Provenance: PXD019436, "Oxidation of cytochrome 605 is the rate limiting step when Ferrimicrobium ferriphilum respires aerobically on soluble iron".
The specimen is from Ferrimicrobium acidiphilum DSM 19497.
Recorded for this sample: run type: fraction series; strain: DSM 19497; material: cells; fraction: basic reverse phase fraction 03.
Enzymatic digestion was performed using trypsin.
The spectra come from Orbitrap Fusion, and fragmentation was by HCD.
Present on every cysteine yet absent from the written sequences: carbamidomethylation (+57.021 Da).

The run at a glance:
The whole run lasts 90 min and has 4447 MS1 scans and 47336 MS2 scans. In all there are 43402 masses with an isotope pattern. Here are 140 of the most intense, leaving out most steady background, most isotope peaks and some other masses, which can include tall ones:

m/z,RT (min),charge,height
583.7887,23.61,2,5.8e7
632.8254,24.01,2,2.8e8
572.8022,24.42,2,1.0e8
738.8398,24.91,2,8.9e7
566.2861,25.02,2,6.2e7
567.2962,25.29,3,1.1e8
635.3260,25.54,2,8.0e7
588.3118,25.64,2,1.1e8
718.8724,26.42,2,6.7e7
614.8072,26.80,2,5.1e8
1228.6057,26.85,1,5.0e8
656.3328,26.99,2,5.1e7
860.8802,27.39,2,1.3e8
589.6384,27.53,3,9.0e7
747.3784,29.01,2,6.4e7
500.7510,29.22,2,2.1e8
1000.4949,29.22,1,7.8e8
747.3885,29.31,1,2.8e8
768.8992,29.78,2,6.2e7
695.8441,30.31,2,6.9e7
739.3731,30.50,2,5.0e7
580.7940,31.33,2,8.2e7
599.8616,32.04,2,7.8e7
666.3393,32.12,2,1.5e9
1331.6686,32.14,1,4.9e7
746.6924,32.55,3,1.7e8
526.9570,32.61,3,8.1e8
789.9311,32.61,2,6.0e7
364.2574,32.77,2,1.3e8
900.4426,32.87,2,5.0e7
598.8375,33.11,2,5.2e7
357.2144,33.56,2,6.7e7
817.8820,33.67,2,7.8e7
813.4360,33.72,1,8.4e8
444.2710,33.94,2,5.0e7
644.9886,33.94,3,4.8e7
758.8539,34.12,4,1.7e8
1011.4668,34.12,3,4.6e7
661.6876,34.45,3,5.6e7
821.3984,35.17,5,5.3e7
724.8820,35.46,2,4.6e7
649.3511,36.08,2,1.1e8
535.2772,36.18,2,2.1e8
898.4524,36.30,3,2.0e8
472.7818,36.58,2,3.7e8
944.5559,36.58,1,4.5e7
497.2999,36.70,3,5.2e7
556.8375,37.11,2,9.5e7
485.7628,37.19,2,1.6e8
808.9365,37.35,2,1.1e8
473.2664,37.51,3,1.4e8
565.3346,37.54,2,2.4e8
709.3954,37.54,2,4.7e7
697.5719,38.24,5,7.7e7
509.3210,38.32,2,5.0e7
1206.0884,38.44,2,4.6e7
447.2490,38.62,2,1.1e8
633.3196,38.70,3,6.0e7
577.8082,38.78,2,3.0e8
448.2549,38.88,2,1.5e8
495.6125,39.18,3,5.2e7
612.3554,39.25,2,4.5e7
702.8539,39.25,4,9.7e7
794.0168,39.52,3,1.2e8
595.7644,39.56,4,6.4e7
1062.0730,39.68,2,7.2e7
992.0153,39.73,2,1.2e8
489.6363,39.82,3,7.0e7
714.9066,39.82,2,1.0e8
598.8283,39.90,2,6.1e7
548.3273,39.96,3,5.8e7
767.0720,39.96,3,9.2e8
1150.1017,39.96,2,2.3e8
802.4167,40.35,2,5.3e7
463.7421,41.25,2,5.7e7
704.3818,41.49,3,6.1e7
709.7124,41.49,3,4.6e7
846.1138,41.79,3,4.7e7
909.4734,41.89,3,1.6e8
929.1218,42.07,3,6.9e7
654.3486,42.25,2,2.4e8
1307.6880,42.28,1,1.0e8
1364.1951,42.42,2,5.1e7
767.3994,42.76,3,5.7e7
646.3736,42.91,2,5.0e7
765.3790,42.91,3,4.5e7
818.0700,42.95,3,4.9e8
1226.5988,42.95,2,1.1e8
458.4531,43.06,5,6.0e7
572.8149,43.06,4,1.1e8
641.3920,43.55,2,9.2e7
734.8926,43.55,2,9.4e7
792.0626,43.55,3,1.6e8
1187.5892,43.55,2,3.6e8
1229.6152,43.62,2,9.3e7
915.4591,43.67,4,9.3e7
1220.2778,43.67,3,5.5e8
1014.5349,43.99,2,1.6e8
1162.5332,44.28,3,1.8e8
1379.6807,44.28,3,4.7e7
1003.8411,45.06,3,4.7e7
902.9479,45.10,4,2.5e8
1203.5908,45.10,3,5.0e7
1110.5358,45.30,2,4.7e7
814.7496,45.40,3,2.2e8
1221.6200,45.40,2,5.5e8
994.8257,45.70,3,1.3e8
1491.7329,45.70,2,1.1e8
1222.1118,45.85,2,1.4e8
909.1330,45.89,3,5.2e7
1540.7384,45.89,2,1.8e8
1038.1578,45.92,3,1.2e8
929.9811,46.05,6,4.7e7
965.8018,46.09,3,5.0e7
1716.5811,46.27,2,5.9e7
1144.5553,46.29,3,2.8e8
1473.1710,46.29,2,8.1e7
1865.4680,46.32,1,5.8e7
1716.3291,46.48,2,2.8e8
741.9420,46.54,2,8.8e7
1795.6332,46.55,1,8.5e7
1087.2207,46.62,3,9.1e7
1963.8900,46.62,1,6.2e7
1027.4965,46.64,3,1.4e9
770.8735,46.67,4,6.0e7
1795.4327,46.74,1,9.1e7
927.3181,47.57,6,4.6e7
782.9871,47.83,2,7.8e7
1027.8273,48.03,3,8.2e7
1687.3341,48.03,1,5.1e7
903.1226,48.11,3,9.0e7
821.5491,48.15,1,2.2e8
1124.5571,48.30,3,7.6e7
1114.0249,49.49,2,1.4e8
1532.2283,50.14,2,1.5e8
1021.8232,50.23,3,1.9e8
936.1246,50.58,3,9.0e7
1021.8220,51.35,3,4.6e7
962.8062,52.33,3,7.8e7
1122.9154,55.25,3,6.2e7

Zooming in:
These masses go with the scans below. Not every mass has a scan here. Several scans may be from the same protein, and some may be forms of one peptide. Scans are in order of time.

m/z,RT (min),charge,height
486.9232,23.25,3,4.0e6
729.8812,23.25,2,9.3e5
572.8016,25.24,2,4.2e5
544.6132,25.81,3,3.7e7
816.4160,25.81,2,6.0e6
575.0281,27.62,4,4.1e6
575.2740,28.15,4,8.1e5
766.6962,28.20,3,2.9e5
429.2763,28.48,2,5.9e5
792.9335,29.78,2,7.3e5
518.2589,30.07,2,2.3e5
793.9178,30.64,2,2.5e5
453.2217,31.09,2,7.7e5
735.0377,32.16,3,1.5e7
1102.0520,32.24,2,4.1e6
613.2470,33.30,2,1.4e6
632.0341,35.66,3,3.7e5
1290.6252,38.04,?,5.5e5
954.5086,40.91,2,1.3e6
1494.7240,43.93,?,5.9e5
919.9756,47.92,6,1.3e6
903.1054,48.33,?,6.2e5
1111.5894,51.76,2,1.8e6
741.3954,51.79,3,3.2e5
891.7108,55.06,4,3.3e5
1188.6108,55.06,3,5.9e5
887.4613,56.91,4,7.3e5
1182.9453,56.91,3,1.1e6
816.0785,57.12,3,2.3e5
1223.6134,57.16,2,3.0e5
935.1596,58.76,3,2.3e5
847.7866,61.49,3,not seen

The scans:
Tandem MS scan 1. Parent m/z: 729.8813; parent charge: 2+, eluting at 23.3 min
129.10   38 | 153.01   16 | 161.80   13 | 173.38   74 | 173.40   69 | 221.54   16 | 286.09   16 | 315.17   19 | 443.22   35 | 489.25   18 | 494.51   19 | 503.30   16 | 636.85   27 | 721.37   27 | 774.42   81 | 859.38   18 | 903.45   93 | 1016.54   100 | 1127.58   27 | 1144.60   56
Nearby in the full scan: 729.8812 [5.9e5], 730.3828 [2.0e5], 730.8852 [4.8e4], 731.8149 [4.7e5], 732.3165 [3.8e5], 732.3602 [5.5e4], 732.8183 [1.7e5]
First choice: ADKQLEGDVATGVR
ID confidence: 0.90
Marked peaks:
1016.54 → y10
903.45 → y9
774.42 → y8
1144.60 → y11
443.22 → b4
1127.58 → y11-NH3
721.37 → precursor-NH3++
636.85 → y12++
315.17 → b3
503.30 → y5

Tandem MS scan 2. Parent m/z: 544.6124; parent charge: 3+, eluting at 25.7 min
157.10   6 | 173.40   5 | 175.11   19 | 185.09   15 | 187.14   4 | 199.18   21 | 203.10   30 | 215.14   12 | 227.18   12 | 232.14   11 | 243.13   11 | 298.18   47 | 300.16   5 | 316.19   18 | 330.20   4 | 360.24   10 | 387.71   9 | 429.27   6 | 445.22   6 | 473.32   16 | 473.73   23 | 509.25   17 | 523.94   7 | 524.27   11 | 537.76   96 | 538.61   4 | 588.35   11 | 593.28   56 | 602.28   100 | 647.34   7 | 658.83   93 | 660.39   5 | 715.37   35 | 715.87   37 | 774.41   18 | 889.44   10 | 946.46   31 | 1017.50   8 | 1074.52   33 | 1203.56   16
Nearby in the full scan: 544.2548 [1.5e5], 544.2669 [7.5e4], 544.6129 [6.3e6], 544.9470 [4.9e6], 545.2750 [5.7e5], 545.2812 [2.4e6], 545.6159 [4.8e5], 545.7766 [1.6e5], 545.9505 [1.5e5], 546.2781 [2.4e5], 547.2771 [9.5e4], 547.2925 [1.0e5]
First choice: TTIIEGAGDDADIKGR
ID confidence: 0.99
Marked peaks:
602.28 → y12++
537.76 → y11++
658.83 → y13++
593.28 → y12-H2O++
298.18 → b3-H2O
715.87 → y14++ isotope
715.37 → y14++
1074.52 → y11
946.46 → y9
203.10 → b2
473.73 → y9++
199.18 → int. II-CO
175.11 → a2
316.19 → b3
774.41 → y7
509.25 → y10++
1203.56 → y12
473.32 → y4
185.09 → b2-H2O
215.14 → int. TI
227.18 → int. II
588.35 → y5
232.14 → y2
243.13 → int. IE
889.44 → y8
360.24 → y3
387.71 → y7++
1017.50 → y10
429.27 → b4
445.22 → y8++
300.16 → int. IEG
187.14 → int. TI-CO
330.20 → y6++
538.61 → precursor-H2O+++

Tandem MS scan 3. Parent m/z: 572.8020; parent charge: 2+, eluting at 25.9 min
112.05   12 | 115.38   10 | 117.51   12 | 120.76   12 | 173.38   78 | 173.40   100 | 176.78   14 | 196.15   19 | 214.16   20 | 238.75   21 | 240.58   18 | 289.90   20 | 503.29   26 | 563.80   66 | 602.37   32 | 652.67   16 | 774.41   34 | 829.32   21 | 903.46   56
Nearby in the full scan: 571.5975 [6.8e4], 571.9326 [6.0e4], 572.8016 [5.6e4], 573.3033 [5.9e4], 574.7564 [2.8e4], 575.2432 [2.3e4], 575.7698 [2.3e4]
Against scan 1, this peptide measures about 314.16 Da lighter. Shared peaks include that scan's y5, y8 and y9.
First choice: QLEGDVATGVR
ID confidence: 0.90
Marked peaks:
563.80 → precursor-H2O++
903.46 → y9
774.41 → y8
602.37 → y6
503.29 → y5
214.16 → a2

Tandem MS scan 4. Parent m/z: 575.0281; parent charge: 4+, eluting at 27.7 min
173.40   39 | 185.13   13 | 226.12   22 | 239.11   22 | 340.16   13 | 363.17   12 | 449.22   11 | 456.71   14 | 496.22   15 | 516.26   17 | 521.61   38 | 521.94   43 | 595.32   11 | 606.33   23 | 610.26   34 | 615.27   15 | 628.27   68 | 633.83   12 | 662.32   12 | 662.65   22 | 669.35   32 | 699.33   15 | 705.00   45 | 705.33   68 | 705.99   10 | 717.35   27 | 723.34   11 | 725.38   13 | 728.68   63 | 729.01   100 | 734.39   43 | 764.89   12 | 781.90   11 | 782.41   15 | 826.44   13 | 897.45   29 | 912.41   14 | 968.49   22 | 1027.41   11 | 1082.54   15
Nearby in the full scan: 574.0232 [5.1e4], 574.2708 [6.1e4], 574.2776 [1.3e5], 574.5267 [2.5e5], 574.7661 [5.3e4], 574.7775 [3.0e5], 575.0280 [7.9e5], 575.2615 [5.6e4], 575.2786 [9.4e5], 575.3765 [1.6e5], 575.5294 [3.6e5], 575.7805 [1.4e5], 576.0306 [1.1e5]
First choice: IAQ[Deamidated]IRNEIETTDSDYDREK
ID confidence: 0.35
Not ruled out: IAQIRN[Deamidated]EIETTDSDYDREK - 0.35
Marked peaks for the first candidate:
729.01 → y18+++ isotope
705.33 → y17+++ isotope
728.68 → y18+++
705.00 → y17+++
615.27 → y10++
912.41 → y7
456.71 → y7++
185.13 → b2
826.44 → b7
1027.41 → y8

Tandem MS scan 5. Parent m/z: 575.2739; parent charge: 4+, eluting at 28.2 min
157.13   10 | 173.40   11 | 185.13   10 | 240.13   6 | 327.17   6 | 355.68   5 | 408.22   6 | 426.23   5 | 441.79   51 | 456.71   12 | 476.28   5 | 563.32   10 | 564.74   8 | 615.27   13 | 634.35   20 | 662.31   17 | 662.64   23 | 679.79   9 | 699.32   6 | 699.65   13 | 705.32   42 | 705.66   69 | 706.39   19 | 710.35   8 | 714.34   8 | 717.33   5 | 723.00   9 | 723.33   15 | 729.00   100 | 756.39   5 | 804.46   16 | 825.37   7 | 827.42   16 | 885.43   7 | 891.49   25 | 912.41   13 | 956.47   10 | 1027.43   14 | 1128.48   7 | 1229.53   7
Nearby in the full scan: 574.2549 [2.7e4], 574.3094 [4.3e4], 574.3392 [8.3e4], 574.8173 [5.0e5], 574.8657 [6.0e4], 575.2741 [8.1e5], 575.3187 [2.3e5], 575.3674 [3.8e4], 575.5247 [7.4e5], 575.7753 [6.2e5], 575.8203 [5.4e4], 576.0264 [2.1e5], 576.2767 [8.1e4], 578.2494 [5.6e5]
First choice: IAQ[Deamidated]IRN[Deamidated]EIETTDSDYDREK
ID confidence: 0.90
Marked peaks:
729.00 → y18+++
705.66 → y17+++ isotope
705.32 → y17+++
662.64 → y16+++ isotope
662.31 → y16+++
827.42 → b7
1027.43 → y8
615.27 → y10++
912.41 → y7
456.71 → y7++
157.13 → a2
185.13 → b2
679.79 → y11++
710.35 → y5
564.74 → y9++
1128.48 → y9
825.37 → y6
1229.53 → y10
355.68 → y5++

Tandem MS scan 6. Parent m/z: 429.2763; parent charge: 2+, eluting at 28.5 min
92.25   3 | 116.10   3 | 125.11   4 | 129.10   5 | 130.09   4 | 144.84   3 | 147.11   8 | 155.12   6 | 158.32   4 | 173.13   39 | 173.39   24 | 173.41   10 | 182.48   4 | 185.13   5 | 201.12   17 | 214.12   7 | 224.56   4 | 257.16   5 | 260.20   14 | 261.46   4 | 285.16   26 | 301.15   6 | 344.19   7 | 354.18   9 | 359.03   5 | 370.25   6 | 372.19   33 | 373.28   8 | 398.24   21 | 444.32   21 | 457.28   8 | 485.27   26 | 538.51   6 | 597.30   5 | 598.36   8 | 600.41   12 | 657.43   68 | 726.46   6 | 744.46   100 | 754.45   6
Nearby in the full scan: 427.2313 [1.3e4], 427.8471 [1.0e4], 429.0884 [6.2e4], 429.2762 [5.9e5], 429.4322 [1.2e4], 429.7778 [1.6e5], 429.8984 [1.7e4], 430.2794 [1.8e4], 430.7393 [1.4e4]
First choice: LSGGVAIIK
ID confidence: 0.99
Marked peaks:
744.46 → y8
657.43 → y7
173.13 → a2
485.27 → b6
285.16 → int. GGVA
444.32 → y4
201.12 → b2
260.20 → y2
600.41 → y6
147.11 → y1
457.28 → a6
598.36 → b7
373.28 → y3
214.12 → int. GGV
301.15 → int. SGGV
726.46 → y8-H2O
185.13 → int. AI
129.10 → y1-H2O
130.09 → y1-NH3

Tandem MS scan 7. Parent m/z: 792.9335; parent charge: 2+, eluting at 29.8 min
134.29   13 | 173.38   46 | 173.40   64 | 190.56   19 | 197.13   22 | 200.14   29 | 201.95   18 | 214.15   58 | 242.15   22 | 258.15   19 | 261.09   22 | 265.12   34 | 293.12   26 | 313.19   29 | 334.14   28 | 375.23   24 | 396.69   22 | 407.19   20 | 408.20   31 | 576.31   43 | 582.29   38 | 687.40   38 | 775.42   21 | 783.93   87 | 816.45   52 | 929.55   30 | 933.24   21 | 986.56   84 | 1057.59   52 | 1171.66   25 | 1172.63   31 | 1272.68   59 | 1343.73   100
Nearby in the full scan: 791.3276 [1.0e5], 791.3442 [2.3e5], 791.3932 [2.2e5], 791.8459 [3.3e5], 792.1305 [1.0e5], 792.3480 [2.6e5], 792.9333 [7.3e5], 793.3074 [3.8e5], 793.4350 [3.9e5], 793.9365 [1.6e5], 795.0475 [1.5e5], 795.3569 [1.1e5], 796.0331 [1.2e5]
First choice: QIATNAGLEGGVVVEK
ID confidence: 0.99
Marked peaks:
1343.73 → y14
783.93 → precursor-H2O++
986.56 → y10
1272.68 → y13
214.15 → a2
1057.59 → y11
816.45 → y8
687.40 → y7
582.29 → b6-NH3
929.55 → y9
313.19 → b3
375.23 → y3
242.15 → b2
258.15 → y2-H2O

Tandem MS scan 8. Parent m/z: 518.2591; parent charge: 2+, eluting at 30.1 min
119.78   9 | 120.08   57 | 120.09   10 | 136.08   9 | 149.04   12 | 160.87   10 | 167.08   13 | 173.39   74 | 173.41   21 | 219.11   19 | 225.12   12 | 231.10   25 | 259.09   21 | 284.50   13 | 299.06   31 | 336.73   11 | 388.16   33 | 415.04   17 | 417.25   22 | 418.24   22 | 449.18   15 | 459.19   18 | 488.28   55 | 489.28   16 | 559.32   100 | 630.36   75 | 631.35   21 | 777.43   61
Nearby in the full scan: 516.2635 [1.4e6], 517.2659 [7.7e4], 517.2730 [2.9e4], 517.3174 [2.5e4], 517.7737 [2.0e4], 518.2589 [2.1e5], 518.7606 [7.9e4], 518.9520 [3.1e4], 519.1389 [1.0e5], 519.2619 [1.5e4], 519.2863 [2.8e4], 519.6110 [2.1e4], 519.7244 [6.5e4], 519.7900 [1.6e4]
First choice: EEFAAALER
ID confidence: 0.99
Marked peaks:
559.32 → y5
630.36 → y6
777.43 → y7
120.08 → imm F
488.28 → y4
388.16 → b3-H2O
231.10 → a2
417.25 → y3
259.09 → b2
219.11 → int. FA
459.19 → b4-H2O

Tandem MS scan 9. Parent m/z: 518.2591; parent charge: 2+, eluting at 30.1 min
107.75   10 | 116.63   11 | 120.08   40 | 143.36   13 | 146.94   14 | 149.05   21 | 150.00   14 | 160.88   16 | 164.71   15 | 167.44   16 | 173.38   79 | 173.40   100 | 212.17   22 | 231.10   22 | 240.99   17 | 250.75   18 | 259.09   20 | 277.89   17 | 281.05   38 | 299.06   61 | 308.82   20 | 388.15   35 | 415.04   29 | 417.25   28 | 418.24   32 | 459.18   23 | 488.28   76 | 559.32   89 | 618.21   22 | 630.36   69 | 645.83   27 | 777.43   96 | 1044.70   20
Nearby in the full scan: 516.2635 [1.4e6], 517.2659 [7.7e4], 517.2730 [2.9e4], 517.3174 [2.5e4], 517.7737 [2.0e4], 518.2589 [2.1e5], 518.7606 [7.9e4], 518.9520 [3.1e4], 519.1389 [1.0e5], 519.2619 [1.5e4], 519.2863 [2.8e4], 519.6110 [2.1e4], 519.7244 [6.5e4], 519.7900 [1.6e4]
The same precursor as scan 8 and at about the same time. Shared peaks include scan 8's b2, y3, y4, y5, y6 and y7.
First choice: EEFAAALER
ID confidence: 0.99
Marked peaks:
777.43 → y7
559.32 → y5
488.28 → y4
630.36 → y6
120.08 → imm F
388.15 → b3-H2O
417.25 → y3
459.18 → b4-H2O
231.10 → a2
259.09 → b2

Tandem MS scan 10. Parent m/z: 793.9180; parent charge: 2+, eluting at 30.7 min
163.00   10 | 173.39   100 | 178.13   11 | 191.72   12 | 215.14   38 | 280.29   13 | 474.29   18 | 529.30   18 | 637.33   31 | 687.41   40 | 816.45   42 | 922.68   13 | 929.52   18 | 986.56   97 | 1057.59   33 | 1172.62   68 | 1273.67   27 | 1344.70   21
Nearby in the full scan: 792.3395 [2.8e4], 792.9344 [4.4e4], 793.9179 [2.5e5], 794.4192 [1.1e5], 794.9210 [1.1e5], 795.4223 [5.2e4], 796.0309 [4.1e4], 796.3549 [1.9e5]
Compared with scan 7, the neutral mass is about 1.97 Da heavier. The peaks in common include that scan's y7, y8, y10 and y11.
First choice: Q[Deamidated]IATN[Deamidated]AGLEGGVVVEK
ID confidence: 0.95
Marked peaks:
986.56 → y10
1172.62 → y12
816.45 → y8
687.41 → y7
215.14 → a2
1057.59 → y11
637.33 → y13++
1273.67 → y13
1344.70 → y14
474.29 → y4
529.30 → y11++
929.52 → y9

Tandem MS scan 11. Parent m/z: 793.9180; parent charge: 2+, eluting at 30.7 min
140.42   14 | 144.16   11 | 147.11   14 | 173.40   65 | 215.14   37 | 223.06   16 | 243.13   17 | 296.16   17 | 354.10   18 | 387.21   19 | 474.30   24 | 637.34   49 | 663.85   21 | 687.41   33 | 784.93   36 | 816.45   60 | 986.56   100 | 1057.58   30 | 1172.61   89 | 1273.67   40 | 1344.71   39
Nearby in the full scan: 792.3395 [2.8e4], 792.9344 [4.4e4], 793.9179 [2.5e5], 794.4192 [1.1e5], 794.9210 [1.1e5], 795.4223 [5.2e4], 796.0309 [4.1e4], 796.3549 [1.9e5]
Same precursor as scan 10 and at about the same time. Shared peaks include scan 10's y4, y7, y8, y10, y12, y13, y13++ and y14.
First choice: Q[Deamidated]IATN[Deamidated]AGLEGGVVVEK
ID confidence: 0.98
Marked peaks:
986.56 → y10
1172.61 → y12
816.45 → y8
637.34 → y13++
1273.67 → y13
1344.71 → y14
215.14 → a2
687.41 → y7
474.30 → y4
663.85 → y14-H2O++
296.16 → b3-H2O
243.13 → b2
147.11 → y1

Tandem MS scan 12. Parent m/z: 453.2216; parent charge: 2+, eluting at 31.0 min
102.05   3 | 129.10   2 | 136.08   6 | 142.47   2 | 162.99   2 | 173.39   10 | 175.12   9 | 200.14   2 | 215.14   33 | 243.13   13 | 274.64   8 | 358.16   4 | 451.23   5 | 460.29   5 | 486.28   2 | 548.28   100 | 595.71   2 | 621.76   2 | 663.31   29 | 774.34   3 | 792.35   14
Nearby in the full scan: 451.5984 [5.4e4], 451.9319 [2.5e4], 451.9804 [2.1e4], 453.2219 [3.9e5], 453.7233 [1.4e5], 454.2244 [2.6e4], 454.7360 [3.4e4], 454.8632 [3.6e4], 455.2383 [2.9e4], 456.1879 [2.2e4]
First choice: LEDPFER
ID confidence: 0.99
Marked peaks:
548.28 → y4
215.14 → a2
663.31 → y5
792.35 → y6
243.13 → b2
175.12 → y1
274.64 → y4++
451.23 → y3
358.16 → b3
102.05 → imm E
774.34 → y6-H2O

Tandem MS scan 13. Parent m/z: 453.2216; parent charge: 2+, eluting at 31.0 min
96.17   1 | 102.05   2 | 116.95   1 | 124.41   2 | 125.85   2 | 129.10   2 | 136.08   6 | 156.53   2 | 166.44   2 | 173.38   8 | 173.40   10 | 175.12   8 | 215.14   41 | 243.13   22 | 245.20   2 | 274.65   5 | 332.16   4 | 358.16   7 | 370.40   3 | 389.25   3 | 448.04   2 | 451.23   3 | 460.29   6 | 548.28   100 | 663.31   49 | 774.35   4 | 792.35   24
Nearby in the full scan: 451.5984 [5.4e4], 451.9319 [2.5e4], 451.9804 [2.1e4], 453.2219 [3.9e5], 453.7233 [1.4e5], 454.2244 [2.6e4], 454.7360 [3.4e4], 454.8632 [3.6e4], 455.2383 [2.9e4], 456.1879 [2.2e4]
The same precursor as scan 12 and at about the same time. Shared peaks include scan 12's b2, b3, y1, y3, y4, y4++, y5 and y6.
First choice: LEDPFER
ID confidence: 0.99
Marked peaks:
548.28 → y4
663.31 → y5
215.14 → a2
792.35 → y6
243.13 → b2
175.12 → y1
358.16 → b3
274.65 → y4++
332.16 → y5++
774.35 → y6-H2O
451.23 → y3
102.05 → imm E

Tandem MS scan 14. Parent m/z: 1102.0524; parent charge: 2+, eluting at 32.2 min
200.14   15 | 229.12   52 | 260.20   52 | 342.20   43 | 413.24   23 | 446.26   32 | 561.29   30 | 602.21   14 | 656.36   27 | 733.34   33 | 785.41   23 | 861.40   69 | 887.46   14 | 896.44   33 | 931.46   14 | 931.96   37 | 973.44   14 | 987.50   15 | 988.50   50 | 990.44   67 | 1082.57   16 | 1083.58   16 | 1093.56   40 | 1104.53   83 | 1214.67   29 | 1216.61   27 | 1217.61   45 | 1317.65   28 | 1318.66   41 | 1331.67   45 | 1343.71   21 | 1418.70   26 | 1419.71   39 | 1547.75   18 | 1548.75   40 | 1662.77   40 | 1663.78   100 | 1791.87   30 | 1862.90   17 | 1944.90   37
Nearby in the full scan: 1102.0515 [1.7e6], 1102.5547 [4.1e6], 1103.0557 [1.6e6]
First choice: VEIAKDETTIIEGAGDDADIK
ID confidence: 0.99
Marked peaks:
861.40 → y9
990.44 → y10
229.12 → b2
260.20 → y2
342.20 → b3
1318.66 → y13 isotope
1662.77 → y16
1419.71 → y14 isotope
733.34 → y7
446.26 → y4
561.29 → y5
1317.65 → y13
1216.61 → y12
656.36 → b6
1418.70 → y14
413.24 → b4
785.41 → b7
1547.75 → y15
1083.58 → b10-H2O isotope
1082.57 → b10-H2O
200.14 → int. AK
987.50 → b9
931.46 → y18++

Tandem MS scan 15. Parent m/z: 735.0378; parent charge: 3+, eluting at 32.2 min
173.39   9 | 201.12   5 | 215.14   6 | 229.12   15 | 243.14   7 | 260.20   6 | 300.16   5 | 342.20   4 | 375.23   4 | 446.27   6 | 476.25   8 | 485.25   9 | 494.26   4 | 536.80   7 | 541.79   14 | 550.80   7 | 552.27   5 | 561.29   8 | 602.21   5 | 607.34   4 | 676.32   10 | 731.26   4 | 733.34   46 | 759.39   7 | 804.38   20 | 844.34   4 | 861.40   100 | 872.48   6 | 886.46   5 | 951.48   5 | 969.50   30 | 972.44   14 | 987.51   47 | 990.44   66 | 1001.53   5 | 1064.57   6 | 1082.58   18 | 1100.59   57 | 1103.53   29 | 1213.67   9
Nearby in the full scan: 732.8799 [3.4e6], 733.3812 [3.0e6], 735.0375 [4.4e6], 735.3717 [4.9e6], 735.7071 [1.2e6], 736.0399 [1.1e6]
Same neutral mass as scan 14, in a different charge state and at about the same time. The peaks in common include scan 14's b3, b9, y2, y4, y5, y7, y9 and y10.
First choice: VEIAKDETTIIEGAGDDADIK
ID confidence: 0.99
Marked peaks:
861.40 → y9
990.44 → y10
1100.59 → b10
987.51 → b9
733.34 → y7
969.50 → b9-H2O
1103.53 → y11
804.38 → y8
1082.58 → b10-H2O
229.12 → b2
541.79 → b10-H2O++
972.44 → y10-H2O
676.32 → y6
485.25 → b9-H2O++
1213.67 → b11
561.29 → y5
550.80 → b10++
243.14 → int. EI
260.20 → y2
446.27 → y4
215.14 → int. TI
300.16 → int. IEG
886.46 → b8
552.27 → y11++
201.12 → a2
375.23 → y3
342.20 → b3
494.26 → b9++
607.34 → b11++

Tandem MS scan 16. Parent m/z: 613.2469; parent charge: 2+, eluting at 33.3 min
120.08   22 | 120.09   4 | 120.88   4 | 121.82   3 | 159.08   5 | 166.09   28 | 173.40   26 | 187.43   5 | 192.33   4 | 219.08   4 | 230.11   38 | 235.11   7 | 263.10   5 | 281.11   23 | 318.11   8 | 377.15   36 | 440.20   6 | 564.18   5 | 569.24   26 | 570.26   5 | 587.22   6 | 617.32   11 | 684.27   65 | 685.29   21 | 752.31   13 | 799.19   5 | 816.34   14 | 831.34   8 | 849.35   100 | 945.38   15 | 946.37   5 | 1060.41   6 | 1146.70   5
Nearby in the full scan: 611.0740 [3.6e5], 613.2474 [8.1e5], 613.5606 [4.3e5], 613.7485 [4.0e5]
First choice: SAAM[Oxidation]PPGGMEDF
ID confidence: 0.99
Marked peaks:
849.35 → y8
230.11 → b3
377.15 → b4
166.09 → y1
569.24 → int. PPGGME
281.11 → y2
120.08 → imm F
945.38 → b10
816.34 → b9
831.34 → y8-H2O
318.11 → int. GME
440.20 → int. PPGGM
1060.41 → b11
587.22 → int. PGGMED
159.08 → b2
263.10 → y2-H2O

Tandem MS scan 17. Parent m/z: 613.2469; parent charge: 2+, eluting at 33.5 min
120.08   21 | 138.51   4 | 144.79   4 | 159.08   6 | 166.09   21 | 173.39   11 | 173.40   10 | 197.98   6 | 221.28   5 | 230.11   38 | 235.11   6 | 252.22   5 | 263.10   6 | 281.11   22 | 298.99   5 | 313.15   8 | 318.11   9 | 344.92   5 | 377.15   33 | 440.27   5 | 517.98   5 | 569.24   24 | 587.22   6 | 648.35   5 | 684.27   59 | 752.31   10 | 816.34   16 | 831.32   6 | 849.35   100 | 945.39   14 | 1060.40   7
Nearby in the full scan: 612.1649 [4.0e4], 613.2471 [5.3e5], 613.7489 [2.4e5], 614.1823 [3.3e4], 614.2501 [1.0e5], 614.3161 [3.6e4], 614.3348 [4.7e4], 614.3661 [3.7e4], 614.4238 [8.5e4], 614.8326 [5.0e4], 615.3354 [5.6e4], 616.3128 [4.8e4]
Same precursor as scan 16 and at about the same time. The peaks in common include scan 16's b3, b4, b9, b10, b11, y1, y2 and y8.
First choice: SAAM[Oxidation]PPGGMEDF
ID confidence: 0.99
Marked peaks:
849.35 → y8
230.11 → b3
377.15 → b4
569.24 → int. PPGGME
281.11 → y2
166.09 → y1
120.08 → imm F
816.34 → b9
945.39 → b10
318.11 → int. GME
313.15 → b4-CH4SO
1060.40 → b11
263.10 → y2-H2O
159.08 → b2
587.22 → int. PGGMED
831.32 → y8-H2O

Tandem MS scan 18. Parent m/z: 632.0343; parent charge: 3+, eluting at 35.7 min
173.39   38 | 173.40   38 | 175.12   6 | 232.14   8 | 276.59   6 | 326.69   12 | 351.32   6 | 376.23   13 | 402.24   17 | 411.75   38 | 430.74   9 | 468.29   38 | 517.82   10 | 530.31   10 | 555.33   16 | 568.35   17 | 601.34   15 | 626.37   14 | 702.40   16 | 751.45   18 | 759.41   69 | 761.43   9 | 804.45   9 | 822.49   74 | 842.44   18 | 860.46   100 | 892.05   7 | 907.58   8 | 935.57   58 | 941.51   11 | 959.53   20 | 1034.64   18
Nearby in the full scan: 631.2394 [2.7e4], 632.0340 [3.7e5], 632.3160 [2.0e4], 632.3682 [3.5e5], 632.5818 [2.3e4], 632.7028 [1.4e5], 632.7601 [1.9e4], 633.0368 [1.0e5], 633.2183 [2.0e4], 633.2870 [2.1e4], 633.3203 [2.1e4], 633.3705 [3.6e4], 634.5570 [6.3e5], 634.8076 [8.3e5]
First choice: SRPTIPVALVTGTAQGIGR
ID confidence: 0.99
Marked peaks:
860.46 → y9
822.49 → b8
759.41 → y8
935.57 → b9
468.29 → b9++
411.75 → b8++
959.53 → y10
751.45 → b7
842.44 → y9-H2O
1034.64 → b10
568.35 → b11++
402.24 → y4
702.40 → y7
555.33 → b5
601.34 → y6
376.23 → b7++
326.69 → b6++
941.51 → y10-H2O
530.31 → y5
517.82 → b10++
430.74 → y9++
907.58 → a9
232.14 → y2
175.12 → y1

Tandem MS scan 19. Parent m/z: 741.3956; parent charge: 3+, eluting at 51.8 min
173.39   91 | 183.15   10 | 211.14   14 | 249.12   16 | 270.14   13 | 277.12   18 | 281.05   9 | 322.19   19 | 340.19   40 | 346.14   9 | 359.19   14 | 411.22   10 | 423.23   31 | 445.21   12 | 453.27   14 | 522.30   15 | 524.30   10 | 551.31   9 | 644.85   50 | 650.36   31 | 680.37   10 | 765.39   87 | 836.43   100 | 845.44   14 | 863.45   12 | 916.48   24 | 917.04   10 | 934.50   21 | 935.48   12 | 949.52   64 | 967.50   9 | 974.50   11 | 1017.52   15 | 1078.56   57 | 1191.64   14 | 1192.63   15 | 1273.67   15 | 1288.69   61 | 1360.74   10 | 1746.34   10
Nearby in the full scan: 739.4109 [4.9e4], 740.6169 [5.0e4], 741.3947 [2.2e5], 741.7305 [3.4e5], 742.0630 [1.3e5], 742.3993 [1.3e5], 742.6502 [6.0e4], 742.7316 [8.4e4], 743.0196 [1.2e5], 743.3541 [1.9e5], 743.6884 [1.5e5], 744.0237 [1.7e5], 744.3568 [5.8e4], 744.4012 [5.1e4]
First choice: FESVLSSLAPLELADQVTFR
ID confidence: 0.99
Marked peaks:
836.43 → y7
765.39 → y6
949.52 → y8
1288.69 → y11
1078.56 → y9
644.85 → y11++
340.19 → int. PLE
650.36 → y5
423.23 → y3
916.48 → b9-H2O
934.50 → b9
322.19 → y2
277.12 → b2
249.12 → a2
1273.67 → b12
522.30 → y4
1191.64 → y10
359.19 → int. SSLA
453.27 → int. PLEL
845.44 → b8-H2O
211.14 → int. PL
863.45 → b8
445.21 → b4-H2O
680.37 → y12++
183.15 → int. PL-CO
346.14 → b3-H2O

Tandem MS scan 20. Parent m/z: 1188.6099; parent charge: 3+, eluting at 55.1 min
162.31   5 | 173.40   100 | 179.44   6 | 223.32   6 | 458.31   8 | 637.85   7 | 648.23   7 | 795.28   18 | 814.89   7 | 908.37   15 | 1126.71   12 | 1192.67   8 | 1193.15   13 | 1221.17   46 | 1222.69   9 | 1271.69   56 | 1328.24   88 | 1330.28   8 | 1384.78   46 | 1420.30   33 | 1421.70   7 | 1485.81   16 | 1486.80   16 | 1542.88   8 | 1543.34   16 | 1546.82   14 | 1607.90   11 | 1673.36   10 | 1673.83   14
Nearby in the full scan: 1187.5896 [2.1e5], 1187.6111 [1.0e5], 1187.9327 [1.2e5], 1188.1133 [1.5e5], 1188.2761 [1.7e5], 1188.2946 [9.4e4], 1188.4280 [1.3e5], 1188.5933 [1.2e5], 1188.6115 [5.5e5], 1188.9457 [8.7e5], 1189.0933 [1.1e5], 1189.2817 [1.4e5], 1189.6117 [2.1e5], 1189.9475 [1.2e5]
First choice: AMM[Oxidation]QDMAILTGGQVISEEVGLKLENTTLDLLGR picked at isotope +1
ID confidence: 0.50
Not ruled out: AM[Oxidation]MQDMAILTGGQVISEEVGLKLENTTLDLLGR picked at isotope +1 - 0.40
Marked peaks for the first candidate:
1328.24 → y25++
1271.69 → y24++
1384.78 → y26++
1221.17 → y23++
1420.30 → y27++
795.28 → b7
1543.34 → y29++
1485.81 → y28++
908.37 → b8
1192.67 → y22++
1542.88 → y14
458.31 → y4

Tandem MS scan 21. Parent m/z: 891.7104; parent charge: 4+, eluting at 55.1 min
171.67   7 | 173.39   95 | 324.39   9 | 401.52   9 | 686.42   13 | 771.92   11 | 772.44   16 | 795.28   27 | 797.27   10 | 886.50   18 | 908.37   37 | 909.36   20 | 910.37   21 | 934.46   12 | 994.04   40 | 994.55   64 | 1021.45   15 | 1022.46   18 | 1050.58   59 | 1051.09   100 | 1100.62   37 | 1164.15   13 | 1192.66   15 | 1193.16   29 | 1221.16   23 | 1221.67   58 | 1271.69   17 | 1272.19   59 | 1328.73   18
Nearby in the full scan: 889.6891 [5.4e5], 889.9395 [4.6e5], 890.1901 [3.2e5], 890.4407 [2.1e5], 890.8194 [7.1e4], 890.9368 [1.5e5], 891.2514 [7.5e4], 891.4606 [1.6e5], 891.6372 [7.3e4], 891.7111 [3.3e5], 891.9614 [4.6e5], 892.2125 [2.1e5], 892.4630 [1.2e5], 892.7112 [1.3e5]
First choice: AMM[Oxidation]QDMAILTGGQVISEEVGLKLENTTLDLLGR picked at isotope +1
ID confidence: 0.35
Not ruled out: AMMQDM[Oxidation]AILTGGQVISEEVGLKLENTTLDLLGR picked at isotope +1 - 0.30; AM[Oxidation]MQDMAILTGGQVISEEVGLKLENTTLDLLGR picked at isotope +1 - 0.25
Marked peaks for the first candidate:
1051.09 → y19++ isotope
994.55 → y18++ isotope
1050.58 → y19++
1272.19 → y24++ isotope
1221.67 → y23++ isotope
994.04 → y18++
908.37 → b8
1193.16 → y22++ isotope
795.28 → b7
1221.16 → y23++
1022.46 → b9 isotope
1271.69 → y24++
1021.45 → b9
1192.66 → y22++
686.42 → y6
1164.15 → y21++

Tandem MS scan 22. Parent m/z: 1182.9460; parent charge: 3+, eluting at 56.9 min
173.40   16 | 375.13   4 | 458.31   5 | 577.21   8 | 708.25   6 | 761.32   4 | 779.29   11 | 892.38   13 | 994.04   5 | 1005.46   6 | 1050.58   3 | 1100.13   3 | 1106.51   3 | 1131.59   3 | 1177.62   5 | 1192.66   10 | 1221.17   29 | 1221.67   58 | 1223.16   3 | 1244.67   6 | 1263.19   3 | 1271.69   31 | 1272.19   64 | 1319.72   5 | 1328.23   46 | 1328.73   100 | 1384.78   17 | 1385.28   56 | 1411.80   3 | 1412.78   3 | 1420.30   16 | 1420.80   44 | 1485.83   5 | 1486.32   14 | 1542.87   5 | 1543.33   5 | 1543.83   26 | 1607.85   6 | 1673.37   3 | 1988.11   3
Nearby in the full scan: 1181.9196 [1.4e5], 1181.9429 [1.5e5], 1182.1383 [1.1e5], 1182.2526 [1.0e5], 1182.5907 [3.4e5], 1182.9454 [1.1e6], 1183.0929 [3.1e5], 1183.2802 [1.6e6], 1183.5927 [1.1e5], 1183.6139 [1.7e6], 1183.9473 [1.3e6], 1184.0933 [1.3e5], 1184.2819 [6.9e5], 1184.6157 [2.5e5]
First choice: AMMQDMAILTGGQVISEEVGLKLENTTLDLLGR
ID confidence: 0.99
Marked peaks:
1328.73 → y25++ isotope
1272.19 → y24++ isotope
1221.67 → y23++ isotope
1328.23 → y25++
1420.80 → y27++ isotope
1271.69 → y24++
1221.17 → y23++
1384.78 → y26++
1420.30 → y27++
892.38 → b8
779.29 → b7
1192.66 → y22++
577.21 → b5
708.25 → b6
1244.67 → y11
1005.46 → b9
1542.87 → y14
994.04 → y18++
1543.33 → y29++
1319.72 → y25-NH3++
458.31 → y4
375.13 → int. MQD
1050.58 → y19++
1106.51 → b10
1100.13 → y20++
1263.19 → y24-NH3++
1131.59 → y10
1411.80 → y27-NH3++

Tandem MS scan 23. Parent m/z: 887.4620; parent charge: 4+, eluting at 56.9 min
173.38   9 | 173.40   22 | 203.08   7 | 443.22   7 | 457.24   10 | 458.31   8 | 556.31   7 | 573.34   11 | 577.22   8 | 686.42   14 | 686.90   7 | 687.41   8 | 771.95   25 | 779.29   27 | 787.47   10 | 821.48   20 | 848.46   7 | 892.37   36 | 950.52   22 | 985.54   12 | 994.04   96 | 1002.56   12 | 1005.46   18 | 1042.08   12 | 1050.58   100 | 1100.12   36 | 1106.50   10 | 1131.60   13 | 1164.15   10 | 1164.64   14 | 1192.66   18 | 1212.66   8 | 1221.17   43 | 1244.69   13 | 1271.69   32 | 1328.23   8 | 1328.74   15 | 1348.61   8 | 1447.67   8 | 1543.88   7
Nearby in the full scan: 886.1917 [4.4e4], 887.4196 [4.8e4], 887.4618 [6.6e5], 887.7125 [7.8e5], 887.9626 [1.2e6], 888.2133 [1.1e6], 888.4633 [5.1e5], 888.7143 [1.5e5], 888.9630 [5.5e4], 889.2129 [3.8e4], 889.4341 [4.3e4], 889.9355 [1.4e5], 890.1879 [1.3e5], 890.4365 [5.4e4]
The same neutral mass as scan 22, in a different charge state and at about the same time. Recurring here: that scan's y11, y18++, y19++, y20++, y22++, y23++, y24++ and y25++.
First choice: AMMQDMAILTGGQVISEEVGLKLENTTLDLLGR
ID confidence: 0.99
Marked peaks:
1050.58 → y19++
994.04 → y18++
1221.17 → y23++
1100.12 → y20++
892.37 → b8
1271.69 → y24++
779.29 → b7
771.95 → y14++
950.52 → y17++
821.48 → y15++
1192.66 → y22++
1005.46 → b9
1328.74 → y25++ isotope
686.42 → y6
1131.60 → y10
1244.69 → y11
1002.56 → y9
1042.08 → y19-NH3++
985.54 → y9-NH3
573.34 → y5
1164.15 → y21++
787.47 → y7
1106.50 → b10
577.22 → b5
687.41 → y12++ isotope
1348.61 → b13
1447.67 → b14
458.31 → y4
1328.23 → y25++
1212.66 → y23-NH3++
686.90 → y12++
203.08 → b2
556.31 → y5-NH3

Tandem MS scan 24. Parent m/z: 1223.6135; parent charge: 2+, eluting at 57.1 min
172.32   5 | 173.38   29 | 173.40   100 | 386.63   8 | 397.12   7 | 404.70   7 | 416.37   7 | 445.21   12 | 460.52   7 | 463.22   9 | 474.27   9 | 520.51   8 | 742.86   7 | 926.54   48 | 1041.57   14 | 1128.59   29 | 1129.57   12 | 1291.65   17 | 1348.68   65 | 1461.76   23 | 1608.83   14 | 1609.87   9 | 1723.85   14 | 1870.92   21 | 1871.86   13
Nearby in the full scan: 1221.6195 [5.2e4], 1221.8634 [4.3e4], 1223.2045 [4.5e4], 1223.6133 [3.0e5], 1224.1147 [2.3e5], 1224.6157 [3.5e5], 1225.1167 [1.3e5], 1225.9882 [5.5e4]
First choice: FDSLIFDFLGYSDPIEIEAVR
ID confidence: 0.99
Marked peaks:
1348.68 → y12
926.54 → y8
1128.59 → y10
1461.76 → y13
1870.92 → y16
1291.65 → y11
1608.83 → y14
1723.85 → y15
1041.57 → y9
445.21 → b4-H2O
463.22 → b4
474.27 → y4

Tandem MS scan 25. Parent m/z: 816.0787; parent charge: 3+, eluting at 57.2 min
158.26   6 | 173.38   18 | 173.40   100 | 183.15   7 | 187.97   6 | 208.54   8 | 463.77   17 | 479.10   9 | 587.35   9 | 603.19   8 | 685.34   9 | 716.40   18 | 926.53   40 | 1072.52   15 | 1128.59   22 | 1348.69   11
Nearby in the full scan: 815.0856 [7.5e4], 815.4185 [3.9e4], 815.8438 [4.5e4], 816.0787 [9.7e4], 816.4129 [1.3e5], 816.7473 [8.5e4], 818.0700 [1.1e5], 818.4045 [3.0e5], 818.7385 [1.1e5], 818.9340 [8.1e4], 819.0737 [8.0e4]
First choice: FDSLIFDFLGYSDPIEIEAVR
ID confidence: 0.90
Marked peaks:
926.53 → y8
1128.59 → y10
716.40 → y6
463.77 → y8++
587.35 → y5

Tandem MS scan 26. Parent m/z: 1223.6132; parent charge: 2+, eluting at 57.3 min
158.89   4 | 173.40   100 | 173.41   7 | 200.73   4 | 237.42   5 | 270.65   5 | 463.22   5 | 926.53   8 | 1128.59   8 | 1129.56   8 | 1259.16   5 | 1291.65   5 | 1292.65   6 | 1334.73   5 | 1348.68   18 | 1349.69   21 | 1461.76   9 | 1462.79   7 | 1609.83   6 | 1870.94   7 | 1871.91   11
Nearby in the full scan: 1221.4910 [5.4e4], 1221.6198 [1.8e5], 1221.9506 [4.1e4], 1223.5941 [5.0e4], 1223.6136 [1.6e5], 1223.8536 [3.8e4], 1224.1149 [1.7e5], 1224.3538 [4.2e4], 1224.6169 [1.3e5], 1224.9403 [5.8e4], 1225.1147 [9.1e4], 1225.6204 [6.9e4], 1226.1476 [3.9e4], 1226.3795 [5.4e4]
Same precursor as scan 24 and at about the same time. Recurring here: that scan's b4, y8, y10, y11, y12, y13 and y16.
First choice: FDSLIFDFLGYSDPIEIEAVR
ID confidence: 0.90
Marked peaks:
1349.69 → y12 isotope
1348.68 → y12
1461.76 → y13
926.53 → y8
1128.59 → y10
1870.94 → y16
1292.65 → y11 isotope
1291.65 → y11
463.22 → b4

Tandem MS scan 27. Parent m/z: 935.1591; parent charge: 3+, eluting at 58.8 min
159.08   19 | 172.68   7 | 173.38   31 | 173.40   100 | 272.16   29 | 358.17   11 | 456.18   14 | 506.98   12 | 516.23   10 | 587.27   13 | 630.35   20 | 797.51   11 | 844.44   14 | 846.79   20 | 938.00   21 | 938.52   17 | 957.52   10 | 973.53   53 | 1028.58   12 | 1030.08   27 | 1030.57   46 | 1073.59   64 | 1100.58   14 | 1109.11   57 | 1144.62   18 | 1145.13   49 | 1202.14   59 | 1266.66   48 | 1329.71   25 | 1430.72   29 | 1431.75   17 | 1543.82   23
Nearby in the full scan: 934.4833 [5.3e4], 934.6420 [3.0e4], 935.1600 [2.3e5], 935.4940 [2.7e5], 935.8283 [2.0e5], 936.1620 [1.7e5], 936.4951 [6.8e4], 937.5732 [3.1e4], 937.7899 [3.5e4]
First choice: SALQ[Deamidated]N[Deamidated]AASIAALFLTTEAAIVDKPEEK
ID confidence: 0.99
Marked peaks:
1073.59 → y20++
1202.14 → y23++
1109.11 → y21++
973.53 → y18++
1145.13 → y22++ isotope
1266.66 → y24++
1030.57 → y19++ isotope
272.16 → b3
1430.72 → y13
1030.08 → y19++
1329.71 → y12
1543.82 → y14
938.00 → y17++
630.35 → y5
159.08 → b2
1144.62 → y22++
1100.58 → y21-NH3++
844.44 → y7
587.27 → b6
1028.58 → y9
358.17 → int. LQ[Deamidated]N[Deamidated]
516.23 → b5
957.52 → y8

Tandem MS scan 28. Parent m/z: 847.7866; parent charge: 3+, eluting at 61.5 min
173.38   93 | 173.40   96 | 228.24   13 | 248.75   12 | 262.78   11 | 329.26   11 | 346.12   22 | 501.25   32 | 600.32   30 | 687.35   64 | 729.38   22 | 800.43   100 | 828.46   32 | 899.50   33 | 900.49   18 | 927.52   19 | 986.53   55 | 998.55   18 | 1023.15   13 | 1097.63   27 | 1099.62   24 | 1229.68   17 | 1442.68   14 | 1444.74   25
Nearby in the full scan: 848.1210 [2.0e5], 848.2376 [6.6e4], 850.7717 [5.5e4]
First choice: VASSVDAVVVAVSEELSVISVYYR
ID confidence: 0.99
Marked peaks:
800.43 → y6
687.35 → y5
986.53 → y8
899.50 → y7
501.25 → y3
828.46 → b9
600.32 → y4
1097.63 → b12
1444.74 → y12
1099.62 → y9
729.38 → b8
346.12 → int. SEE
927.52 → b10
998.55 → b11

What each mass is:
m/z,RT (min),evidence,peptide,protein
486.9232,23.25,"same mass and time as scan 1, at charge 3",ADKQLEGDVATGVR,groL2
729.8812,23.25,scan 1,ADKQLEGDVATGVR,groL2
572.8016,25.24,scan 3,QLEGDVATGVR,groL2
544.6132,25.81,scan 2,TTIIEGAGDDADIKGR,groL2
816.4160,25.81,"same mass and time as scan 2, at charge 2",TTIIEGAGDDADIKGR,groL2
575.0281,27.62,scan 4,IAQ[Deamidated]IRNEIETTDSDYDREK (only a guess),"groL2, if the peptide is right"
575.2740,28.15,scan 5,IAQ[Deamidated]IRN[Deamidated]EIETTDSDYDREK,groL2
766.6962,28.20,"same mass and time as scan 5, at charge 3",IAQ[Deamidated]IRN[Deamidated]EIETTDSDYDREK,groL2
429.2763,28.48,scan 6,LSGGVAIIK,groL2
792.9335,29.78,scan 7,QIATNAGLEGGVVVEK,groL2
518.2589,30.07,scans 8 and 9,EEFAAALER,Uncharacterized protein (A0A0D8FX99)
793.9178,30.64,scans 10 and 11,Q[Deamidated]IATN[Deamidated]AGLEGGVVVEK,groL2
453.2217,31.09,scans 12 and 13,LEDPFER,groL2
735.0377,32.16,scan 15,VEIAKDETTIIEGAGDDADIK,groL2
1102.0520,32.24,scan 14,VEIAKDETTIIEGAGDDADIK,groL2
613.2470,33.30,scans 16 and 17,SAAM[Oxidation]PPGGMEDF,groL2
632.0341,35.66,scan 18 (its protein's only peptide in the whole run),SRPTIPVALVTGTAQGIGR,fabG7 (rests on one peptide)
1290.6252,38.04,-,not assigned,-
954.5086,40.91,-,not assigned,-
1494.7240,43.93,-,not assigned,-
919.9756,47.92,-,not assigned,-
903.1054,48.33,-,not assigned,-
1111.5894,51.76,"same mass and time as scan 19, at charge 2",FESVLSSLAPLELADQVTFR,disA
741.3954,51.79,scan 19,FESVLSSLAPLELADQVTFR,disA
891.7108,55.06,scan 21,AMM[Oxidation]QDMAILTGGQVISEEVGLKLENTTLDLLGR picked at isotope +1 (site uncertain),groL2
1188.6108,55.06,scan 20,AMM[Oxidation]QDMAILTGGQVISEEVGLKLENTTLDLLGR picked at isotope +1 (site uncertain),groL2
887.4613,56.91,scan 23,AMMQDMAILTGGQVISEEVGLKLENTTLDLLGR,groL2
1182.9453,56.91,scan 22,AMMQDMAILTGGQVISEEVGLKLENTTLDLLGR,groL2
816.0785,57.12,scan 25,FDSLIFDFLGYSDPIEIEAVR,disA
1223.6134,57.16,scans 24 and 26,FDSLIFDFLGYSDPIEIEAVR,disA
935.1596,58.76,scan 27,SALQ[Deamidated]N[Deamidated]AASIAALFLTTEAAIVDKPEEK,groL2
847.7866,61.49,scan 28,VASSVDAVVVAVSEELSVISVYYR,disA

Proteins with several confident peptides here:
- Scans 1, 2, 3, 5, 6, 7, 10, 11, 12, 13, 14, 15, 16, 17, 20, 21, 22, 23 and 27: 11 peptides of Chaperonin GroEL (groL2, A0A0D8FWT3). These scans cover residues 61-67, 285-317, 321-362, 370-378, 428-441, 453-468 and 503-541 of its 541 residues. Scan 4 may belong here too.
- Scans 19, 24, 25, 26 and 28: 3 peptides of DNA integrity scanning protein DisA (disA, A0A0D8FUP1). These scans cover residues 112-135, 165-184 and 232-252 of its 366 residues.